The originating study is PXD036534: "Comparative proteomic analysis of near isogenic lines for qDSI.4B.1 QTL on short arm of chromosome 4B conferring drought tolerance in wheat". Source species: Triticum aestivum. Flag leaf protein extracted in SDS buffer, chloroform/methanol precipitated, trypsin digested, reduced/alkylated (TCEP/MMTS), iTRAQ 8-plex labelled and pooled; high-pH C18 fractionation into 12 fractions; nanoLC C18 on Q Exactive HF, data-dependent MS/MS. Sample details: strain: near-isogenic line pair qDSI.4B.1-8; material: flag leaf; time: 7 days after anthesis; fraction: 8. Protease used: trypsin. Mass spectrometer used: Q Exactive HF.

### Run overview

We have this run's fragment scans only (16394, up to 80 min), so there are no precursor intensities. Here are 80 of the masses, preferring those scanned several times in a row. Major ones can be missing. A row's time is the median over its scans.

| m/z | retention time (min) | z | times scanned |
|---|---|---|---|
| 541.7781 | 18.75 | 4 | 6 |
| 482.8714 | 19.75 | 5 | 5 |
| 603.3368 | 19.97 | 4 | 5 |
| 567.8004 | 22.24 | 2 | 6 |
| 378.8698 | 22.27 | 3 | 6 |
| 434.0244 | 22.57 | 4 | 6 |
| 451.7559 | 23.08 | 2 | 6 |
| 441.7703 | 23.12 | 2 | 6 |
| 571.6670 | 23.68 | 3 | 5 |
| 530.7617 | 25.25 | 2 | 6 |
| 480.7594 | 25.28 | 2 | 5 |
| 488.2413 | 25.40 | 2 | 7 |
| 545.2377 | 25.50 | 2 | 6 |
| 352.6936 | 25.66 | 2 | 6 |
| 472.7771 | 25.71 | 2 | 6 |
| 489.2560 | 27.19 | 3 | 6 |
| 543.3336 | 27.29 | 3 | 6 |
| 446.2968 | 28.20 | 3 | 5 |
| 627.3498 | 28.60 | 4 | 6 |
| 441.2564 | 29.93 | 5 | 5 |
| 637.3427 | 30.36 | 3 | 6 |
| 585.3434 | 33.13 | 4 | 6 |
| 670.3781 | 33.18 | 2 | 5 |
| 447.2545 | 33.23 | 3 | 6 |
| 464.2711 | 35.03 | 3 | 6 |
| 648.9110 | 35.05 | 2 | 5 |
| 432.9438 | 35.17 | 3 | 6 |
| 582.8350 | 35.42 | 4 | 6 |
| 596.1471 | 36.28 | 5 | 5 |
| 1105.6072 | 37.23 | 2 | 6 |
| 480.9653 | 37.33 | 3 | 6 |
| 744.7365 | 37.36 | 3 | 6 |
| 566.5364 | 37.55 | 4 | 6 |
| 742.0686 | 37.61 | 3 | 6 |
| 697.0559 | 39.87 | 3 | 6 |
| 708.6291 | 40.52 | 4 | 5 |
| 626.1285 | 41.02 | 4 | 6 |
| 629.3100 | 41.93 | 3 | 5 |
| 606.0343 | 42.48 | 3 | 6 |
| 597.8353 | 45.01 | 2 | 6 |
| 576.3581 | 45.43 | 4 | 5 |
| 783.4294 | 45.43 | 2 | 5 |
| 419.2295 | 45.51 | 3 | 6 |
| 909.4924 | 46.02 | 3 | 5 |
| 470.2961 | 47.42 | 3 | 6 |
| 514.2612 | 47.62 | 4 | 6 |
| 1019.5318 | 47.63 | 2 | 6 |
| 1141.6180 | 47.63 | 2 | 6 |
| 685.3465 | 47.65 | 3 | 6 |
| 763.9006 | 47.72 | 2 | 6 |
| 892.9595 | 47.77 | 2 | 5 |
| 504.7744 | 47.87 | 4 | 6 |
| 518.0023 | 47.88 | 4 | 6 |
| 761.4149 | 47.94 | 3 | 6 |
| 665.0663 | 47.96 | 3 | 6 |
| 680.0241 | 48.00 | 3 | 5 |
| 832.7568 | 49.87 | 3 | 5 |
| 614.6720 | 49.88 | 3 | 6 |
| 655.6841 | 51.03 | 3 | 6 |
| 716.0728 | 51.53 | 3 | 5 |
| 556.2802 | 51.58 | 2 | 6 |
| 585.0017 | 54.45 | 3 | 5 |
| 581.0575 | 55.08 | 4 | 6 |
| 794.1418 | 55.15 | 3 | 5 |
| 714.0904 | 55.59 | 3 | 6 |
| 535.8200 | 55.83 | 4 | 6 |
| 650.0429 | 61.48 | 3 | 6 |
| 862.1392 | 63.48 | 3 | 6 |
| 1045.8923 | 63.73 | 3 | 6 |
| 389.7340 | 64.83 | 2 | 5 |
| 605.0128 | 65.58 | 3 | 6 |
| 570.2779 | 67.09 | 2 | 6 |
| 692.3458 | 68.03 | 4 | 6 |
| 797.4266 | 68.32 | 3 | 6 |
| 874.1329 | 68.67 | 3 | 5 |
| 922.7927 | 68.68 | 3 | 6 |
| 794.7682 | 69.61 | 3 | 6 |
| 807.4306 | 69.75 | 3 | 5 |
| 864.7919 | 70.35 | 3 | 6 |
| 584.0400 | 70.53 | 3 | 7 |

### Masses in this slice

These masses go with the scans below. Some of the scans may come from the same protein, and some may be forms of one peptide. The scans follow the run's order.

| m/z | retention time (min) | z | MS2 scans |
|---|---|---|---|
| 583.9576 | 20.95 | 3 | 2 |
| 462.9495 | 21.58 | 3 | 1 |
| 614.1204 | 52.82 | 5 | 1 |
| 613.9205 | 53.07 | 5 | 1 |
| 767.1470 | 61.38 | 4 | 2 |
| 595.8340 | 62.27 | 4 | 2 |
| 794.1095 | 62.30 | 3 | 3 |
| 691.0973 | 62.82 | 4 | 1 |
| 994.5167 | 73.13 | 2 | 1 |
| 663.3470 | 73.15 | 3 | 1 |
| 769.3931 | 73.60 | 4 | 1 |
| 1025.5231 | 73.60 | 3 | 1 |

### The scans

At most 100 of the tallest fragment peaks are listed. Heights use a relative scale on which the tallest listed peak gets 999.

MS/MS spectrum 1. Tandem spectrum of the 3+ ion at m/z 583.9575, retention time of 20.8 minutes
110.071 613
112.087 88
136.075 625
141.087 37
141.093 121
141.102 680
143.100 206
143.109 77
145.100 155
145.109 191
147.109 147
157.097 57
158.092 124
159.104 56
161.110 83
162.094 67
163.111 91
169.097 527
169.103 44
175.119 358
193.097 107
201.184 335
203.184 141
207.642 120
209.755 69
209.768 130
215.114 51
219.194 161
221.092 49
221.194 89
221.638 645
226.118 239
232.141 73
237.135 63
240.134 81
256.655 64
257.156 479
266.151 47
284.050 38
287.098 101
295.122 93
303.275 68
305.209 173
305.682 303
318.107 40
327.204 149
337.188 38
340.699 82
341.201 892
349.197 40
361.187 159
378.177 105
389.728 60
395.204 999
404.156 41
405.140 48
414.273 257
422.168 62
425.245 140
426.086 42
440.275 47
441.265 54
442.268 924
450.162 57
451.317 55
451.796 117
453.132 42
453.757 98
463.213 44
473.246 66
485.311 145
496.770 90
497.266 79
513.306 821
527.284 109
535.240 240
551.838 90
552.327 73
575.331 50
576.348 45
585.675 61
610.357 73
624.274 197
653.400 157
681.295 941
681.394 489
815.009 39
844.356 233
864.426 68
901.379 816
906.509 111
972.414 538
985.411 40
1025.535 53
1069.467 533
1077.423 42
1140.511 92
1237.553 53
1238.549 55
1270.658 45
Peak identities:
175.119 → y1 +R
232.141 → y2 +G
395.204 → y3 +Y
624.274 → y6 +GGD
681.295 → y7 +G
844.356 → y8 +Y
901.379 → y9 +G
972.414 → y10 +A
1069.467 → y11 +P
535.240 → y11++
1140.511 → y12 +A
1237.553 → y13 +P
442.268 → b1 +(itraq8)-H
221.638 → b1++
513.306 → b2 +A
257.156 → b2++
610.357 → b3 +P
305.682 → b3++
681.394 → b4 +A
341.201 → b4++
389.728 → b5++ +P
425.245 → b6++ +A
906.509 → b7 +G
453.757 → b7++
158.092 → y1-NH3
215.114 → y2-NH3
378.177 → y3-NH3
414.273 → a1
485.311 → a2
653.400 → a4
141.102 → int. AP-CO
169.097 → int. AP
193.097 → int. GY-CO
221.092 → int. GY
226.118 → int. PAG
240.134 → int. APA
266.151 → int. PAP
287.098 → int. GGGD
337.188 → int. APAP
110.071 → H immonium
112.087 → R-NH3 immonium
136.075 → Y immonium
1238.549 → y13 iso1
Possible identities:
1) (itraq8)-HAPAPAGYGGGDYGR - 99%
From: PH domain-containing protein (CFC21_034013, A0A9R1F290)

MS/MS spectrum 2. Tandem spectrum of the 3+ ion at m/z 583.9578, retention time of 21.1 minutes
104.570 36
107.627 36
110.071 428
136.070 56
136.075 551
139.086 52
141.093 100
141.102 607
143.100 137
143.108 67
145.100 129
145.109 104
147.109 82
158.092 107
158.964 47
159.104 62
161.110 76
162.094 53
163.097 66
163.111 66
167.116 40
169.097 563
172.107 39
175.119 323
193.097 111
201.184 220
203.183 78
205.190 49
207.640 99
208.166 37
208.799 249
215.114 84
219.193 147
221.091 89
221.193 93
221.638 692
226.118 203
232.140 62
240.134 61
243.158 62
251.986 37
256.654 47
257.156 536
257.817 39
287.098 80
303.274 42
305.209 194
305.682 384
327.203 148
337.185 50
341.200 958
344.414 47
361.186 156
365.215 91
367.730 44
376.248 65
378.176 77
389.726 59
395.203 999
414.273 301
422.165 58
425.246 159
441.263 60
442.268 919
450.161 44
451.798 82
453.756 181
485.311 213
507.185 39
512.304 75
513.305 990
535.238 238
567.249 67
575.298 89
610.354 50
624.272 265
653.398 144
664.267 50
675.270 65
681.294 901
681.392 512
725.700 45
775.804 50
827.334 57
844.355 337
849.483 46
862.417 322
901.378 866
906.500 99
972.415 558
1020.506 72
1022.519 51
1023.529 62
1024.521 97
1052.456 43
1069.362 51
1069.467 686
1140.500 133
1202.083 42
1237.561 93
Same precursor as scan 1 and at about the same time. Shared peaks include that scan's y7, y8, y9, y10, y11, y11++, y12 and y13.
Peak identities:
175.119 → y1 +R
232.140 → y2 +G
395.203 → y3 +Y
567.249 → y5 +GD
624.272 → y6 +G
681.294 → y7 +G
844.355 → y8 +Y
901.378 → y9 +G
972.415 → y10 +A
1069.467 → y11 +P
535.238 → y11++
1140.500 → y12 +A
1237.561 → y13 +P
442.268 → b1 +(itraq8)-H
221.638 → b1++
513.305 → b2 +A
257.156 → b2++
610.354 → b3 +P
305.682 → b3++
681.392 → b4 +A
341.200 → b4++
389.726 → b5++ +P
849.483 → b6 +A
425.246 → b6++
906.500 → b7 +G
453.756 → b7++
158.092 → y1-NH3
215.114 → y2-NH3
378.176 → y3-NH3
664.267 → y7-NH3
827.334 → y8-NH3
1052.456 → y11-NH3
414.273 → a1
485.311 → a2
653.398 → a4
141.102 → int. AP-CO
169.097 → int. AP
193.097 → int. GY-CO
221.091 → int. GY
226.118 → int. PAG
240.134 → int. APA
287.098 → int. GGGD
337.185 → int. APAP
110.071 → H immonium
136.075 → Y immonium
305.209 → intact tag
Possible identities:
1) (itraq8)-HAPAPAGYGGGDYGR - 99%
From: PH domain-containing protein (CFC21_034013, A0A9R1F290)

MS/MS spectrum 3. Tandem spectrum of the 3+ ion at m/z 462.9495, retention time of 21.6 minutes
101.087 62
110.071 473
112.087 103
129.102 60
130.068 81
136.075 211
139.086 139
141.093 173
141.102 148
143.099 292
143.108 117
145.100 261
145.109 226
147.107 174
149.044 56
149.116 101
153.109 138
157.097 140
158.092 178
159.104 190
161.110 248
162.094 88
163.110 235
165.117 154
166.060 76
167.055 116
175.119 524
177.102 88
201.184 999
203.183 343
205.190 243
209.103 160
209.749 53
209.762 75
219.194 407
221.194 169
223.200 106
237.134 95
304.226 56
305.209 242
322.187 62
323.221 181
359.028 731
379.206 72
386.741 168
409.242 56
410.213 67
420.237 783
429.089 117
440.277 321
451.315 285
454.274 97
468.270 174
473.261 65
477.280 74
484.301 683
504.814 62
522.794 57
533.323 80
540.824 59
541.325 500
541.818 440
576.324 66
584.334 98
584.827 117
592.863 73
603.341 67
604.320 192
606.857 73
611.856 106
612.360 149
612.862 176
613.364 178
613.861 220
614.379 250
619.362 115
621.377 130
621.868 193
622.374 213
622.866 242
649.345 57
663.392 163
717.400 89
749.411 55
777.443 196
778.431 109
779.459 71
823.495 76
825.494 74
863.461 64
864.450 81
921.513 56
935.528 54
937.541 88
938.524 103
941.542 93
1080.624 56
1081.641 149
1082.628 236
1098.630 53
Peak identities:
175.119 → y1 +R
322.187 → y2 +F
379.206 → y3 +G
484.301 → y6++ +VGK(itraq8)
420.237 → b1 +(itraq8)-D
576.324 → b3 +VG
504.814 → b4++ +K(itraq8)
533.323 → b5++ +G
606.857 → b6++ +F
158.092 → y1-NH3
112.087 → R-NH3 immonium
305.209 → intact tag
Possible identities:
1) (itraq8)-DVGK(itraq8)GFR - 90%
From: Uncharacterized protein (CAMPLR22A2D_LOCUS889, A0A7H4LCF6)

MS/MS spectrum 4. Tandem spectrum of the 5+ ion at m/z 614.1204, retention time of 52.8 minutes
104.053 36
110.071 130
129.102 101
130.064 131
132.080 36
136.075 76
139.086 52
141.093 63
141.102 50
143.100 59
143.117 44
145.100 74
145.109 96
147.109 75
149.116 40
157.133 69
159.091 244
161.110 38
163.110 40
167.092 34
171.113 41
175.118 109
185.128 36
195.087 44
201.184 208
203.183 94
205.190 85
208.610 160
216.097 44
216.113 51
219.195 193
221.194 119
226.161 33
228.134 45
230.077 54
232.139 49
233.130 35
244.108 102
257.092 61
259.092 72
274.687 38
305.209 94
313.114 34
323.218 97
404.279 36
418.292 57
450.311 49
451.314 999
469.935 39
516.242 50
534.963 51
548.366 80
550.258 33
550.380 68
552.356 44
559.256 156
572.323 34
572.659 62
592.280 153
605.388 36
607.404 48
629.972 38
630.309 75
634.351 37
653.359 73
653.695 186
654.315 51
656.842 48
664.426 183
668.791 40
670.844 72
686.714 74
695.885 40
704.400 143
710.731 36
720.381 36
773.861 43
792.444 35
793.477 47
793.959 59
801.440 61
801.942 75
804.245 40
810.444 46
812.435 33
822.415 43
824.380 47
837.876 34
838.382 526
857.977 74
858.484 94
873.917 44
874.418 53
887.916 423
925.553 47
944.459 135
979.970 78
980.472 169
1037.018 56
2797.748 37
Peak identities:
451.314 → y1 +K(itraq8)
226.161 → y1++
550.380 → y2 +V
607.404 → y3 +G
664.426 → y4 +G
668.791 → b9++
773.861 → b11++ +PL
516.242 → b11+++
838.382 → b12++ +E
559.256 → b12+++
887.916 → b13++ +V
592.280 → b13+++
944.459 → b14++ +I
629.972 → b14+++
979.970 → b15++ +A
216.097 → int. TGG
110.071 → H immonium
159.091 → W immonium
305.209 → intact tag
630.309 → b14+++ iso1
980.472 → b15++ iso1
Possible identities:
1) (itraq8)-C(mmts)WHGRGDSSPLEVIAINDTGGVK(itraq8) at M+1 - 90%
From: Glyceraldehyde-3-phosphate dehydrogenase (CFC21_017810, A0A9R1J303)

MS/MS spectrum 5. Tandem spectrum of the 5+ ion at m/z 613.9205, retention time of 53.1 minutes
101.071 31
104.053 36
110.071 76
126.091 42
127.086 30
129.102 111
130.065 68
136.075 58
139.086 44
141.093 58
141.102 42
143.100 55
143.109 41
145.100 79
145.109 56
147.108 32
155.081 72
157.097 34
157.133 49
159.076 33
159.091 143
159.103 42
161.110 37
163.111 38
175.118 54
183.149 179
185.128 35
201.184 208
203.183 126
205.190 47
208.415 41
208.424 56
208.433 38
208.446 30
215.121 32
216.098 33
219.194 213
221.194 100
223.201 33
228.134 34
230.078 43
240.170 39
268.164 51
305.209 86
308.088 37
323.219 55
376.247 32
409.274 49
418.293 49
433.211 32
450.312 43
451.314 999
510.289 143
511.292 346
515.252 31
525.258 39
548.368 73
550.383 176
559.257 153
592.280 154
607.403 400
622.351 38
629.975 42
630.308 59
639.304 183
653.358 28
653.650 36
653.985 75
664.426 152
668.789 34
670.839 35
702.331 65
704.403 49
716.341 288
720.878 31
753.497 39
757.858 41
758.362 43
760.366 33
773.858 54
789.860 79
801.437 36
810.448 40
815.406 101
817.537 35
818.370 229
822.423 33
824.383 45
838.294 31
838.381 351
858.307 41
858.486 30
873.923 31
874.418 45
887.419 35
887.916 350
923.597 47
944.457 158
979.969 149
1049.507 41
Peak identities:
451.314 → y1 +K(itraq8)
550.383 → y2 +V
607.403 → y3 +G
664.426 → y4 +G
668.789 → b9++
773.858 → b11++ +PL
838.381 → b12++ +E
559.257 → b12+++
887.916 → b13++ +V
592.280 → b13+++
944.457 → b14++ +I
629.975 → b14+++
979.969 → b15++ +A
653.650 → b15+++
216.098 → int. TGG
110.071 → H immonium
159.091 → W immonium
305.209 → intact tag
630.308 → b14+++ iso1
653.985 → b15+++ iso1
Possible identities:
1) (itraq8)-C(mmts)WHGRGDSSPLEVIAINDTGGVK(itraq8) - 90%
From: Glyceraldehyde-3-phosphate dehydrogenase (CFC21_017810, A0A9R1J303)

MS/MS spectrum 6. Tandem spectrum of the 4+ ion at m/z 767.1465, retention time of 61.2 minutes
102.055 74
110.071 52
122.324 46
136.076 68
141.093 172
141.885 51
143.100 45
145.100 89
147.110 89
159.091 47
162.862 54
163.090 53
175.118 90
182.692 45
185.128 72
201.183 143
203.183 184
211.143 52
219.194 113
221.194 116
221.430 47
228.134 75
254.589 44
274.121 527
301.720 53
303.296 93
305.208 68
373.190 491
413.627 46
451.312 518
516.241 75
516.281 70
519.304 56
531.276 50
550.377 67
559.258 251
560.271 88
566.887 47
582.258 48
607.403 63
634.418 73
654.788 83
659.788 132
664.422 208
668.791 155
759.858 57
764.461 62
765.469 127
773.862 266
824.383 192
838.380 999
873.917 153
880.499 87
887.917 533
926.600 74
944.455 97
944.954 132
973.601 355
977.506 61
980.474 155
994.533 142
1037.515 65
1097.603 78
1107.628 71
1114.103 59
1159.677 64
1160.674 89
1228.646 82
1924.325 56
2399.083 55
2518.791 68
The same neutral mass as scan 5, at another charge, but 8 min later. The peaks in common include scan 5's b12++, b12+++, b13++, b14++, y1, y2, y3 and y4.
Peak identities:
451.312 → y1 +K(itraq8)
550.377 → y2 +V
607.403 → y3 +G
664.422 → y4 +G
765.469 → y5 +T
880.499 → y6 +D
994.533 → y7 +N
1107.628 → y8 +I
668.791 → b9++
773.862 → b11++ +PL
516.241 → b11+++
838.380 → b12++ +E
559.258 → b12+++
887.917 → b13++ +V
944.455 → b14++ +I
977.506 → y7-NH3
1160.674 → y9-H2O
659.788 → b9-H2O++
185.128 → int. IA
211.143 → int. PL
228.134 → int. IN
102.055 → E immonium
110.071 → H immonium
159.091 → W immonium
305.208 → intact tag
944.954 → b14++ iso1
Possible identities:
1) (itraq8)-C(mmts)WHGRGDSSPLEVIAINDTGGVK(itraq8) - 99%
From: Glyceraldehyde-3-phosphate dehydrogenase (CFC21_017810, A0A9R1J303)

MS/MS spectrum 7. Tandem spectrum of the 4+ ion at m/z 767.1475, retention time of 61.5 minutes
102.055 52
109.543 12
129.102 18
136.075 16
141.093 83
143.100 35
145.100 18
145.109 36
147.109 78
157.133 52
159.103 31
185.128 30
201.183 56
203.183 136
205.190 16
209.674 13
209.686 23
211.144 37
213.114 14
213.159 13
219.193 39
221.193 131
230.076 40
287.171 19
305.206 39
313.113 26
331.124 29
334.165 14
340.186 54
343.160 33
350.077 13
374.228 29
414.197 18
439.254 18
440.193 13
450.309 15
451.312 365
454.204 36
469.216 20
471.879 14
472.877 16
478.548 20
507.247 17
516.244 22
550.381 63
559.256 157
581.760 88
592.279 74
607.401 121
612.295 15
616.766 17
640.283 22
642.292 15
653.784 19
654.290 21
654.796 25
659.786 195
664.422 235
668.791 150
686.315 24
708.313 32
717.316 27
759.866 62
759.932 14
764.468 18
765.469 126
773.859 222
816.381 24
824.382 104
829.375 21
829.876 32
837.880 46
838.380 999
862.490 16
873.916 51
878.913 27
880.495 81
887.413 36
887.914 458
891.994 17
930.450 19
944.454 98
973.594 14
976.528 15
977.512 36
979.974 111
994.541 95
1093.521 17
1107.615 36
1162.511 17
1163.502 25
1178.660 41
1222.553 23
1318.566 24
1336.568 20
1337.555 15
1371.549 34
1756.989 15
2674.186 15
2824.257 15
The same precursor as scan 6 and at about the same time. Recurring here: scan 6's y1, y2, y3, y4, y5, y6, y7 and y8.
Peak identities:
451.312 → y1 +K(itraq8)
550.381 → y2 +V
607.401 → y3 +G
664.422 → y4 +G
765.469 → y5 +T
880.495 → y6 +D
994.541 → y7 +N
1107.615 → y8 +I
1178.660 → y9 +A
454.204 → b1 +(itraq8)-C(mmts)
640.283 → b2 +W
1162.511 → b7
581.760 → b7++
1336.568 → b9 +SS
668.791 → b9++
717.316 → b10++ +P
478.548 → b10+++
773.859 → b11++ +L
516.244 → b11+++
838.380 → b12++ +E
559.256 → b12+++
887.914 → b13++ +V
592.279 → b13+++
944.454 → b14++ +I
979.974 → b15++ +A
862.490 → y6-H2O
976.528 → y7-H2O
977.512 → y7-NH3
616.766 → b8-NH3++
1318.566 → b9-H2O
659.786 → b9-H2O++
708.313 → b10-H2O++
829.375 → b12-H2O++
829.876 → b12-NH3++
878.913 → b13-H2O++
612.295 → a2
157.133 → int. IA-CO
185.128 → int. IA
211.144 → int. PL
213.159 → int. VI
230.076 → int. ND
313.113 → int. NDT-H2O
331.124 → int. NDT
340.186 → int. PLE
343.160 → int. IND
414.197 → int. AIND
439.254 → int. PLEV
102.055 → E immonium
Possible identities:
1) (itraq8)-C(mmts)WHGRGDSSPLEVIAINDTGGVK(itraq8) - 99%
From: Glyceraldehyde-3-phosphate dehydrogenase (CFC21_017810, A0A9R1J303)

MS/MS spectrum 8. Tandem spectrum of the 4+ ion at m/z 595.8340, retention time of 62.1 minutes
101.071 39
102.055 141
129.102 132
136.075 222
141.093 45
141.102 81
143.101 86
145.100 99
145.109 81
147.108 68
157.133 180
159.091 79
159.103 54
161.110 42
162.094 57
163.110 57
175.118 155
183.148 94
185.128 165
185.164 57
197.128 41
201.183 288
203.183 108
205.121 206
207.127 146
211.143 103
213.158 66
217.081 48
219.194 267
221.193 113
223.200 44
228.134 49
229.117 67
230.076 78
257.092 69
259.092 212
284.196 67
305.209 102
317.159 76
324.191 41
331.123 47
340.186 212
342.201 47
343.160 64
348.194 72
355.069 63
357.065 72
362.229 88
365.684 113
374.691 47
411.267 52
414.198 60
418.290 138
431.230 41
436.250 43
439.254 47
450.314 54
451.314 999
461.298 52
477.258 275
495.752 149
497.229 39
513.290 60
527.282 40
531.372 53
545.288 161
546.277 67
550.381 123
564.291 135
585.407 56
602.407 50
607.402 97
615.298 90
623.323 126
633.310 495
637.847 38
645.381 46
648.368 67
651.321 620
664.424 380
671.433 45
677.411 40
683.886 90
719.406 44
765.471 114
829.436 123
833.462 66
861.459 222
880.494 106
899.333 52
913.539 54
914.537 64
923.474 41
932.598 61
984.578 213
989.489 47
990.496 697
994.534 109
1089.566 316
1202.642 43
Compared with scan 6, the neutral mass is about 685.25 Da lighter. Recurring here: that scan's y1, y2, y3, y4, y5, y6 and y7.
Peak identities:
451.314 → y1 +K(itraq8)
550.381 → y2 +V
607.402 → y3 +G
664.424 → y4 +G
765.471 → y5 +T
880.494 → y6 +D
994.534 → y7 +N
362.229 → b1 +(itraq8)-G
477.258 → b2 +D
564.291 → b3 +S
651.321 → b4 +S
861.459 → b6 +PL
990.496 → b7 +E
1089.566 → b8 +V
1202.642 → b9 +I
546.277 → b3-H2O
633.310 → b4-H2O
623.323 → a4
833.462 → a6
157.133 → int. IA-CO
183.148 → int. PL-CO
185.128 → int. IA
185.164 → int. VI-CO
211.143 → int. PL
213.158 → int. VI
217.081 → int. DT
228.134 → int. IN
229.117 → int. EV
230.076 → int. ND
284.196 → int. VIA
324.191 → int. LEV-H2O
331.123 → int. NDT
340.186 → int. PLE
342.201 → int. LEV
343.160 → int. IND
414.198 → int. AIND
439.254 → int. PLEV
102.055 → E immonium
305.209 → intact tag
Possible identities:
1) (itraq8)-GDSSPLEVIAINDTGGVK(itraq8) - 99%
From: Glyceraldehyde-3-phosphate dehydrogenase (CFC21_017810, A0A9R1J303)

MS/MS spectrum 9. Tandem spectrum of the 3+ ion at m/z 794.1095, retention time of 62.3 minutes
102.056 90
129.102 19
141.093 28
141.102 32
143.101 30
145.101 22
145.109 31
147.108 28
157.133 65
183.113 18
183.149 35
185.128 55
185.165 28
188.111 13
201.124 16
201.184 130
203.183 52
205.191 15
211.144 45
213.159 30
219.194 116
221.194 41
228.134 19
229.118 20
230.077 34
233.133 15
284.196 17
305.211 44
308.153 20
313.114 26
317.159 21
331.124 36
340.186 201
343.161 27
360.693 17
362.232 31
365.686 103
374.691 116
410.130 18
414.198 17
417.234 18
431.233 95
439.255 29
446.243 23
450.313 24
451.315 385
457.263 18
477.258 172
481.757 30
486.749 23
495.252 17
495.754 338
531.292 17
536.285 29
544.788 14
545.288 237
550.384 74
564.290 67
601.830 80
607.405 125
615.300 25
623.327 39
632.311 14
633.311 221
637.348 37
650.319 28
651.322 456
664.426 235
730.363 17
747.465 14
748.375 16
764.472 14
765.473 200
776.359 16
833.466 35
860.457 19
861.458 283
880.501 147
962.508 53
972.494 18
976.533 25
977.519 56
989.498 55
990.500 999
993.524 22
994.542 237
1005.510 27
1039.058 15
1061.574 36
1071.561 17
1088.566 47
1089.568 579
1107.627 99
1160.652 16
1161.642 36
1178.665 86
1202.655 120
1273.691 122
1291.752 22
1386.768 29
The same neutral mass as scan 8, at another charge and at about the same time. The peaks in common include that scan's b9, y1, y2, y3, y4, y5, y6 and y7.
Peak identities:
451.315 → y1 +K(itraq8)
550.384 → y2 +V
607.405 → y3 +G
664.426 → y4 +G
765.473 → y5 +T
880.501 → y6 +D
994.542 → y7 +N
1107.627 → y8 +I
1178.665 → y9 +A
1291.752 → y10 +I
362.232 → b1 +(itraq8)-G
477.258 → b2 +D
564.290 → b3 +S
651.322 → b4 +S
748.375 → b5 +P
861.458 → b6 +L
990.500 → b7 +E
1089.568 → b8 +V
1202.655 → b9 +I
1273.691 → b10 +A
1386.768 → b11 +I
747.465 → y5-H2O
976.533 → y7-H2O
977.519 → y7-NH3
1160.652 → y9-H2O
1161.642 → y9-NH3
633.311 → b4-H2O
730.363 → b5-H2O
972.494 → b7-H2O
1071.561 → b8-H2O
623.327 → a4
833.466 → a6
962.508 → a7
1061.574 → a8
157.133 → int. IA-CO
183.149 → int. PL-CO
185.128 → int. IA
185.165 → int. VI-CO
201.124 → int. EV-CO
211.144 → int. PL
213.159 → int. VI
228.134 → int. IN
229.118 → int. EV
230.077 → int. ND
284.196 → int. VIA
313.114 → int. NDT-H2O
331.124 → int. NDT
340.186 → int. PLE
343.161 → int. IND
414.198 → int. AIND
439.255 → int. PLEV
102.056 → E immonium
305.211 → intact tag
Possible identities:
1) (itraq8)-GDSSPLEVIAINDTGGVK(itraq8) - 99%
From: Glyceraldehyde-3-phosphate dehydrogenase (CFC21_017810, A0A9R1J303)

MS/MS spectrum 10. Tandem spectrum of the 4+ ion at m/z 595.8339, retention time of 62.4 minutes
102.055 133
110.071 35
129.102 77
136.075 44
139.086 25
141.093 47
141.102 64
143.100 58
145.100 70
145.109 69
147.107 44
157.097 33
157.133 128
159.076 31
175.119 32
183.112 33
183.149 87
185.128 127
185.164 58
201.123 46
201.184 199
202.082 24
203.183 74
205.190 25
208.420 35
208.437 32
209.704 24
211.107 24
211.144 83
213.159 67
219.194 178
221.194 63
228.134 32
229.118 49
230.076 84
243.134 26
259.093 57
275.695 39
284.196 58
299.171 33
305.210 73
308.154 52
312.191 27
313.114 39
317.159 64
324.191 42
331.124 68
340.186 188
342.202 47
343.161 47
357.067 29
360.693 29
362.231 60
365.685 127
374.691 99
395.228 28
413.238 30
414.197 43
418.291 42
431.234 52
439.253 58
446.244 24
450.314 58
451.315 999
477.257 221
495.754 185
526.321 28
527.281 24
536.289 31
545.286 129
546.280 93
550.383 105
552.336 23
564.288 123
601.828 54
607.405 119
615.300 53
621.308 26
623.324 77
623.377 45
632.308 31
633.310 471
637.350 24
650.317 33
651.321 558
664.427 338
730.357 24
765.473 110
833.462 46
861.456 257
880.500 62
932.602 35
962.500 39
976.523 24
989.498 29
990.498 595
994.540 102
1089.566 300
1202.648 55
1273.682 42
Same neutral mass as scan 9, at another charge and at about the same time. Shared peaks include that scan's b10, y1, y2, y3, y4, y5, y6 and y7.
Peak identities:
451.315 → y1 +K(itraq8)
550.383 → y2 +V
275.695 → y2++
607.405 → y3 +G
664.427 → y4 +G
765.473 → y5 +T
880.500 → y6 +D
994.540 → y7 +N
362.231 → b1 +(itraq8)-G
477.257 → b2 +D
564.288 → b3 +S
651.321 → b4 +S
861.456 → b6 +PL
990.498 → b7 +E
1089.566 → b8 +V
1202.648 → b9 +I
1273.682 → b10 +A
976.523 → y7-H2O
546.280 → b3-H2O
633.310 → b4-H2O
730.357 → b5-H2O
536.289 → a3
623.324 → a4
833.462 → a6
962.500 → a7
129.102 → int. GV-CO
157.097 → int. GV
157.133 → int. IA-CO
159.076 → int. TG
183.149 → int. PL-CO
185.128 → int. IA
185.164 → int. VI-CO
201.123 → int. EV-CO
202.082 → int. ND-CO
211.107 → int. EV-H2O
211.144 → int. PL
213.159 → int. VI
228.134 → int. IN
229.118 → int. EV
230.076 → int. ND
243.134 → int. LE
284.196 → int. VIA
299.171 → int. AIN
313.114 → int. NDT-H2O
324.191 → int. LEV-H2O
331.124 → int. NDT
340.186 → int. PLE
342.202 → int. LEV
343.161 → int. IND
413.238 → int. EVIA
414.197 → int. AIND
439.253 → int. PLEV
552.336 → int. PLEVI
623.377 → int. PLEVIA
102.055 → E immonium
305.210 → intact tag
Possible identities:
1) (itraq8)-GDSSPLEVIAINDTGGVK(itraq8) - 99%
From: Glyceraldehyde-3-phosphate dehydrogenase (CFC21_017810, A0A9R1J303)

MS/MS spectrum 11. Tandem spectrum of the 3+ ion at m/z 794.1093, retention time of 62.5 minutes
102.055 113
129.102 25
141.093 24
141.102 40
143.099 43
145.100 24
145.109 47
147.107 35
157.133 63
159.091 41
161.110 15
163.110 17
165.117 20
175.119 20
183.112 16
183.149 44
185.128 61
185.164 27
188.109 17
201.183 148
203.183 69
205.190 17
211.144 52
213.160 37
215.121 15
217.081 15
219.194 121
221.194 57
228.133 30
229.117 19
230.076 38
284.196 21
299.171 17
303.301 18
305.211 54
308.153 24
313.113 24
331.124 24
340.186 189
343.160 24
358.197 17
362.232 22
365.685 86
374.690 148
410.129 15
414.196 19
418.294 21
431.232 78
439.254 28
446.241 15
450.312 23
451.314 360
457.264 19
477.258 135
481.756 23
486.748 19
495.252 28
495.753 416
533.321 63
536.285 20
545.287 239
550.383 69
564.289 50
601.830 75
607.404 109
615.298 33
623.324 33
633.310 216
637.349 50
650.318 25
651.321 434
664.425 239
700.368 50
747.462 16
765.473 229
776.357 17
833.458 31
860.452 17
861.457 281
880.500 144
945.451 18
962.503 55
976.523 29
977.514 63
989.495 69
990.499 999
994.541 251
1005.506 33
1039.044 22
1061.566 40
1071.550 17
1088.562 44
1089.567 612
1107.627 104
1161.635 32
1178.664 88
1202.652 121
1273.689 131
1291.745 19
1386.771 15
Same neutral mass as scan 10, at another charge and at about the same time. Recurring here: scan 10's b10, y1, y2, y3, y4, y5, y6 and y7.
Peak identities:
451.314 → y1 +K(itraq8)
550.383 → y2 +V
607.404 → y3 +G
664.425 → y4 +G
765.473 → y5 +T
880.500 → y6 +D
994.541 → y7 +N
1107.627 → y8 +I
1178.664 → y9 +A
1291.745 → y10 +I
362.232 → b1 +(itraq8)-G
477.258 → b2 +D
564.289 → b3 +S
651.321 → b4 +S
861.457 → b6 +PL
990.499 → b7 +E
1089.567 → b8 +V
1202.652 → b9 +I
1273.689 → b10 +A
1386.771 → b11 +I
747.462 → y5-H2O
976.523 → y7-H2O
977.514 → y7-NH3
1161.635 → y9-NH3
633.310 → b4-H2O
1071.550 → b8-H2O
623.324 → a4
833.458 → a6
962.503 → a7
1061.566 → a8
157.133 → int. IA-CO
183.149 → int. PL-CO
185.128 → int. IA
185.164 → int. VI-CO
211.144 → int. PL
213.160 → int. VI
217.081 → int. DT
228.133 → int. IN
229.117 → int. EV
230.076 → int. ND
284.196 → int. VIA
299.171 → int. AIN
313.113 → int. NDT-H2O
331.124 → int. NDT
340.186 → int. PLE
343.160 → int. IND
414.196 → int. AIND
439.254 → int. PLEV
102.055 → E immonium
305.211 → intact tag
Possible identities:
1) (itraq8)-GDSSPLEVIAINDTGGVK(itraq8) - 99%
From: Glyceraldehyde-3-phosphate dehydrogenase (CFC21_017810, A0A9R1J303)

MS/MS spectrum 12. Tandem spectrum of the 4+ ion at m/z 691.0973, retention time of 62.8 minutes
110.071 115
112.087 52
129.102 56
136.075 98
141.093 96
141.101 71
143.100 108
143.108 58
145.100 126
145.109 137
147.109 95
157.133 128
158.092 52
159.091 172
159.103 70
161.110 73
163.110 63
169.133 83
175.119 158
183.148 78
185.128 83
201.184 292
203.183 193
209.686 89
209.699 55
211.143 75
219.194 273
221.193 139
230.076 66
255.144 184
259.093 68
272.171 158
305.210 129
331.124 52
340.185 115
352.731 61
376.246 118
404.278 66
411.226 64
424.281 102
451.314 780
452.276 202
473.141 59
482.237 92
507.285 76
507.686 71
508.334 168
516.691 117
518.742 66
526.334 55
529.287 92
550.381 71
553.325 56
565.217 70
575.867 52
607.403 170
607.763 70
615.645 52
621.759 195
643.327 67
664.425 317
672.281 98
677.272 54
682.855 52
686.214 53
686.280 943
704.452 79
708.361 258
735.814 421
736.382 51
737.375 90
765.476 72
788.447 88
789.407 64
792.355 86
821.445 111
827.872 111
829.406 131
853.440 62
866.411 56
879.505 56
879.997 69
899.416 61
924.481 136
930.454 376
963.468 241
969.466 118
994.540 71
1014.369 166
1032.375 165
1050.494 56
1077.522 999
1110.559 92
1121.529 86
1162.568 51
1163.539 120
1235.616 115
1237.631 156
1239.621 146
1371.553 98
Compared with scan 6, this peptide measures about 304.20 Da lighter. Shared peaks include that scan's y1, y2, y3, y4, y5 and y7. Moved by the same mass, divided by the ion's charge: that scan's b9++ to 516.691, b11++ to 621.759, b12++ to 686.280, b13++ to 735.814, b14++ to 792.355.
Peak identities:
451.314 → y1 +K(itraq8)
550.381 → y2 +V
607.403 → y3 +G
664.425 → y4 +G
765.476 → y5 +T
994.540 → y7 +ND
473.141 → b3 +C(mmts)WH
1032.375 → b9
516.691 → b9++
565.217 → b10++ +P
621.759 → b11++ +L
1371.553 → b12 +E
686.280 → b12++
735.814 → b13++ +V
792.355 → b14++ +I
827.872 → b15++ +A
1014.369 → b9-H2O
507.686 → b9-H2O++
677.272 → b12-H2O++
331.124 → int. NDT
340.185 → int. PLE
110.071 → H immonium
112.087 → R-NH3 immonium
159.091 → W immonium
305.210 → intact tag
Possible identities:
1) C(mmts)WHGRGDSSPLEVIAINDTGGVK(itraq8) - 99%
From: Glyceraldehyde-3-phosphate dehydrogenase (CFC21_017810, A0A9R1J303)

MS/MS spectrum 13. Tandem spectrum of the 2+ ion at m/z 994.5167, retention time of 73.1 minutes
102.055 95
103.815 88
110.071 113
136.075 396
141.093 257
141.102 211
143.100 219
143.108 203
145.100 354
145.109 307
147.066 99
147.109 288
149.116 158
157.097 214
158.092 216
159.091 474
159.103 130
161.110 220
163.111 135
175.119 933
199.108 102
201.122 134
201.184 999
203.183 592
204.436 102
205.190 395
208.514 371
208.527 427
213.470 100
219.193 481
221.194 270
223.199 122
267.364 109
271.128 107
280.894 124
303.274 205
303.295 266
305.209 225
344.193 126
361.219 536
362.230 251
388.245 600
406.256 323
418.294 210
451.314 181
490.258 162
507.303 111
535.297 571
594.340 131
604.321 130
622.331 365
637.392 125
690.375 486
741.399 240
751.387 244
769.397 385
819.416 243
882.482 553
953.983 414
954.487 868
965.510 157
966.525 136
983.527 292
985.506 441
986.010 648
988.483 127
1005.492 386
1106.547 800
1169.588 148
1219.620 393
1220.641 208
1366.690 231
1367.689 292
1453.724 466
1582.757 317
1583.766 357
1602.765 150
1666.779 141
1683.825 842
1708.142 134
Peak identities:
175.119 → y1 +R
361.219 → y3 +SV
490.258 → y4 +E
690.375 → y6 +SL
819.416 → y7 +E
1005.492 → y8 +W
1106.547 → y9 +T
1219.620 → y10 +L
1366.690 → y11 +F
1453.724 → y12 +S
1582.757 → y13 +E
406.256 → b1 +(itraq8)-T
535.297 → b2 +E
622.331 → b3 +S
769.397 → b4 +F
882.482 → b5 +L
983.527 → b6 +T
158.092 → y1-NH3
344.193 → y3-NH3
604.321 → b3-H2O
751.387 → b4-H2O
965.510 → b6-H2O
507.303 → a2
594.340 → a3
741.399 → a4
985.506 → precursor-H2O++
201.122 → int. SL
102.055 → E immonium
159.091 → W immonium
305.209 → intact tag
986.010 → precursor-H2O++ iso1
1367.689 → y11 iso1
1583.766 → y13 iso1
Possible identities:
1) (itraq8)-TESFLTWESLESVR - 99%
From: Isopropylmalate dehydrogenase-like domain-containing protein (CFC21_083418, A0A9R1I8K7)

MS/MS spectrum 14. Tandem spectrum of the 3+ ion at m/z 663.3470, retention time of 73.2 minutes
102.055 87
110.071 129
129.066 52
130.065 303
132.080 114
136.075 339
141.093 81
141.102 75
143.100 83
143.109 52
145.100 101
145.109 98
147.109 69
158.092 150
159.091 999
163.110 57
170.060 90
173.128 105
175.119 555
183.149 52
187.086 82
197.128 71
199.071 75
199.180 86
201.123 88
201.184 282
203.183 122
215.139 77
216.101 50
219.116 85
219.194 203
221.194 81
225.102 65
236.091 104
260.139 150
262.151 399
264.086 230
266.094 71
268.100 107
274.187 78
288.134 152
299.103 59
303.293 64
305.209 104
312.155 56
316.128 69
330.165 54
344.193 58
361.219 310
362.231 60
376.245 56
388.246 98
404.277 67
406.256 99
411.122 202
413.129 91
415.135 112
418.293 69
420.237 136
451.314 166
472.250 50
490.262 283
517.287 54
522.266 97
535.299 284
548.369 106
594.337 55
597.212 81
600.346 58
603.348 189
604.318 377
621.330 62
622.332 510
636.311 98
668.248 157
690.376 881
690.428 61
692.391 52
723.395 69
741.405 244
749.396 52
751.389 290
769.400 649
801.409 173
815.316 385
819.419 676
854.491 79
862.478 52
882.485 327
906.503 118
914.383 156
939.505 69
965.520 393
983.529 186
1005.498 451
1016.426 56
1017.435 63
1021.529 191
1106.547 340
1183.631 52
Same neutral mass as scan 13, in a different charge state and at about the same time. The peaks in common include scan 13's b6, y1, y3, y4, y6, y7, y8 and y9.
Peak identities:
175.119 → y1 +R
274.187 → y2 +V
361.219 → y3 +S
490.262 → y4 +E
603.348 → y5 +L
690.376 → y6 +S
819.419 → y7 +E
1005.498 → y8 +W
1106.547 → y9 +T
406.256 → b1 +(itraq8)-T
535.299 → b2 +E
622.332 → b3 +S
769.400 → b4 +F
882.485 → b5 +L
983.529 → b6 +T
158.092 → y1-NH3
344.193 → y3-NH3
472.250 → y4-H2O
801.409 → y7-H2O
517.287 → b2-H2O
604.318 → b3-H2O
751.389 → b4-H2O
965.520 → b6-H2O
594.337 → a3
741.405 → a4
854.491 → a5
173.128 → int. SL-CO
197.128 → int. LT-H2O
201.123 → int. SL
215.139 → int. LT
260.139 → int. TW-CO
288.134 → int. TW
312.155 → int. ESL-H2O
316.128 → int. WE
330.165 → int. ESL
102.055 → E immonium
159.091 → W immonium
Possible identities:
1) (itraq8)-TESFLTWESLESVR - 99%
From: Isopropylmalate dehydrogenase-like domain-containing protein (CFC21_083418, A0A9R1I8K7)

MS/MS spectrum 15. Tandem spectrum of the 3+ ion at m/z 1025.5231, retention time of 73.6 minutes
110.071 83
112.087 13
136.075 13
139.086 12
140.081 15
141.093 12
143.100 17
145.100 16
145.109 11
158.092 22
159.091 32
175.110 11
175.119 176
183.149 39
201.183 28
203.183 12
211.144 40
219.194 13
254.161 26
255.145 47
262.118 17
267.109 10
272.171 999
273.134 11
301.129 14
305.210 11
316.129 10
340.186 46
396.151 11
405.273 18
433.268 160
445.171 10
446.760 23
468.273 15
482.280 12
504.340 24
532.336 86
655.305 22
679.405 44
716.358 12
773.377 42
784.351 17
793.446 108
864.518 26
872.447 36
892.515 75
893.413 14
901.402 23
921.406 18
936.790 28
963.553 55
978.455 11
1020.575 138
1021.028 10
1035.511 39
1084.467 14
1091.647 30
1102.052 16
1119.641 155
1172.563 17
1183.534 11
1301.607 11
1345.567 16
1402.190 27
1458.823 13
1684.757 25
Peak identities:
175.119 → y1 +R
272.171 → y2 +P
716.358 → y6
773.377 → y7 +G
872.447 → y8 +V
1035.511 → y9 +Y
1172.563 → y10 +H
1301.607 → y11 +E
978.455 → y16++
433.268 → b1 +(itraq8)-Q
532.336 → b2 +V
679.405 → b3 +F
793.446 → b4 +N
892.515 → b5 +V
963.553 → b6 +A
1020.575 → b7 +G
1119.641 → b8 +V
1458.823 → b11 +PIE
1102.052 → b16++
1402.190 → b22++
158.092 → y1-NH3
254.161 → y2-H2O
255.145 → y2-NH3
921.406 → y15-NH3++
405.273 → a1
504.340 → a2
864.518 → a5
1091.647 → a8
183.149 → int. PI-CO
211.144 → int. PI
262.118 → int. FN
267.109 → int. EH
273.134 → int. HY-CO
301.129 → int. HY
316.129 → int. EW
340.186 → int. PIE
396.151 → int. EEH
445.171 → int. EWE
655.305 → int. PIEWE
784.351 → int. PIEWEE
110.071 → H immonium
112.087 → R-NH3 immonium
136.075 → Y immonium
159.091 → W immonium
305.210 → intact tag
Possible identities:
1) (itraq8)-QVFNVAGVPIEWEEHYVGTEVDPR - 99%
From: Isopropylmalate dehydrogenase-like domain-containing protein (CFC21_083418, A0A9R1I8K7)

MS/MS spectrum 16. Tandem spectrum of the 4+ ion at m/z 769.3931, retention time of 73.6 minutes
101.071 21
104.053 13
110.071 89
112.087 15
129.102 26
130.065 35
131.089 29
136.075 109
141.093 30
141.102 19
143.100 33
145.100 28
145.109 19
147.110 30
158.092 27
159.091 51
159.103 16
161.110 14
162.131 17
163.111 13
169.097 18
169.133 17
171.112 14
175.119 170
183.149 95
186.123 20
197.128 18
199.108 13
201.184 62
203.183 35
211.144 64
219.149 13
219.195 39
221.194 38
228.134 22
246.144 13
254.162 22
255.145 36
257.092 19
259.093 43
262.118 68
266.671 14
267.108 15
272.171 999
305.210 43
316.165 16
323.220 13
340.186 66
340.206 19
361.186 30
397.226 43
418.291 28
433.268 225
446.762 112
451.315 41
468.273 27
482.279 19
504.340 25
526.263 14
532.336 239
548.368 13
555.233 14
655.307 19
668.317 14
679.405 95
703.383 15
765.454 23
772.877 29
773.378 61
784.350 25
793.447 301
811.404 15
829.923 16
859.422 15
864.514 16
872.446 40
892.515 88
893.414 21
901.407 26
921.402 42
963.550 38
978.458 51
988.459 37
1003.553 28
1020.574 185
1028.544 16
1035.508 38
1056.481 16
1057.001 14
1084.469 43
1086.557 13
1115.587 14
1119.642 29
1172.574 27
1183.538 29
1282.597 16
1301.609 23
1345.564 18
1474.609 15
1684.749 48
Same neutral mass as scan 15, at another charge and at about the same time. Recurring here: that scan's y1, y2, y7, y8, y9, y10, y11 and y16++.
Peak identities:
175.119 → y1 +R
272.171 → y2 +P
773.378 → y7
872.446 → y8 +V
1035.508 → y9 +Y
1172.574 → y10 +H
1301.609 → y11 +E
978.458 → y16++
433.268 → b1 +(itraq8)-Q
532.336 → b2 +V
679.405 → b3 +F
793.447 → b4 +N
892.515 → b5 +V
963.550 → b6 +A
1020.574 → b7 +G
1119.642 → b8 +V
158.092 → y1-NH3
254.162 → y2-H2O
255.145 → y2-NH3
1003.553 → b7-NH3
504.340 → a2
765.454 → a4
169.133 → int. VP-CO
171.112 → int. VA
183.149 → int. PI-CO
197.128 → int. VP
211.144 → int. PI
228.134 → int. VAG
259.093 → int. EE
262.118 → int. FN
267.108 → int. EH
340.186 → int. PIE
361.186 → int. VFN
526.263 → int. PIEW
655.307 → int. PIEWE
784.350 → int. PIEWEE
101.071 → Q immonium
110.071 → H immonium
112.087 → R-NH3 immonium
136.075 → Y immonium
159.091 → W immonium
305.210 → intact tag
Possible identities:
1) (itraq8)-QVFNVAGVPIEWEEHYVGTEVDPR - 99%
From: Isopropylmalate dehydrogenase-like domain-containing protein (CFC21_083418, A0A9R1I8K7)

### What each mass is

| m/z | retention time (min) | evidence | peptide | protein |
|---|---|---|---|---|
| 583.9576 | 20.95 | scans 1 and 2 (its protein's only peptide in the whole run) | (itraq8)-HAPAPAGYGGGDYGR | PH domain-containing protein (A0A9R1F290) (rests on one peptide) |
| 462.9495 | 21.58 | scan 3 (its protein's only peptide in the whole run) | (itraq8)-DVGK(itraq8)GFR | Uncharacterized protein (A0A7H4LCF6) (rests on one peptide) |
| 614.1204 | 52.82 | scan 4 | (itraq8)-C(mmts)WHGRGDSSPLEVIAINDTGGVK(itraq8) at M+1 | Glyceraldehyde-3-phosphate dehydrogenase (A0A9R1J303) |
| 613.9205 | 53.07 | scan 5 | (itraq8)-C(mmts)WHGRGDSSPLEVIAINDTGGVK(itraq8) | Glyceraldehyde-3-phosphate dehydrogenase (A0A9R1J303) |
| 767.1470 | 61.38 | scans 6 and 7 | (itraq8)-C(mmts)WHGRGDSSPLEVIAINDTGGVK(itraq8) | Glyceraldehyde-3-phosphate dehydrogenase (A0A9R1J303) |
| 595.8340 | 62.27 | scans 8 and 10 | (itraq8)-GDSSPLEVIAINDTGGVK(itraq8) | Glyceraldehyde-3-phosphate dehydrogenase (A0A9R1J303) |
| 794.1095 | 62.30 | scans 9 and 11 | (itraq8)-GDSSPLEVIAINDTGGVK(itraq8) | Glyceraldehyde-3-phosphate dehydrogenase (A0A9R1J303) |
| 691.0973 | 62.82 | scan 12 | C(mmts)WHGRGDSSPLEVIAINDTGGVK(itraq8) | Glyceraldehyde-3-phosphate dehydrogenase (A0A9R1J303) |
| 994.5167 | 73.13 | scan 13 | (itraq8)-TESFLTWESLESVR | Isopropylmalate dehydrogenase-like domain-containing protein (A0A9R1I8K7) |
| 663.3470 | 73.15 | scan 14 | (itraq8)-TESFLTWESLESVR | Isopropylmalate dehydrogenase-like domain-containing protein (A0A9R1I8K7) |
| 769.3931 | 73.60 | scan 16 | (itraq8)-QVFNVAGVPIEWEEHYVGTEVDPR | Isopropylmalate dehydrogenase-like domain-containing protein (A0A9R1I8K7) |
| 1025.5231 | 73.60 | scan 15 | (itraq8)-QVFNVAGVPIEWEEHYVGTEVDPR | Isopropylmalate dehydrogenase-like domain-containing protein (A0A9R1I8K7) |

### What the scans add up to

- Scans 4, 5, 6, 7, 8, 9, 10, 11 and 12: 2 peptides of Glyceraldehyde-3-phosphate dehydrogenase (CFC21_017810, A0A9R1J303). These scans cover residues 83-105 of its 401 residues.
- Scans 13, 14, 15 and 16: 2 peptides of Isopropylmalate dehydrogenase-like domain-containing protein (CFC21_083418, A0A9R1I8K7). These scans cover residues 86-123 of its 396 residues.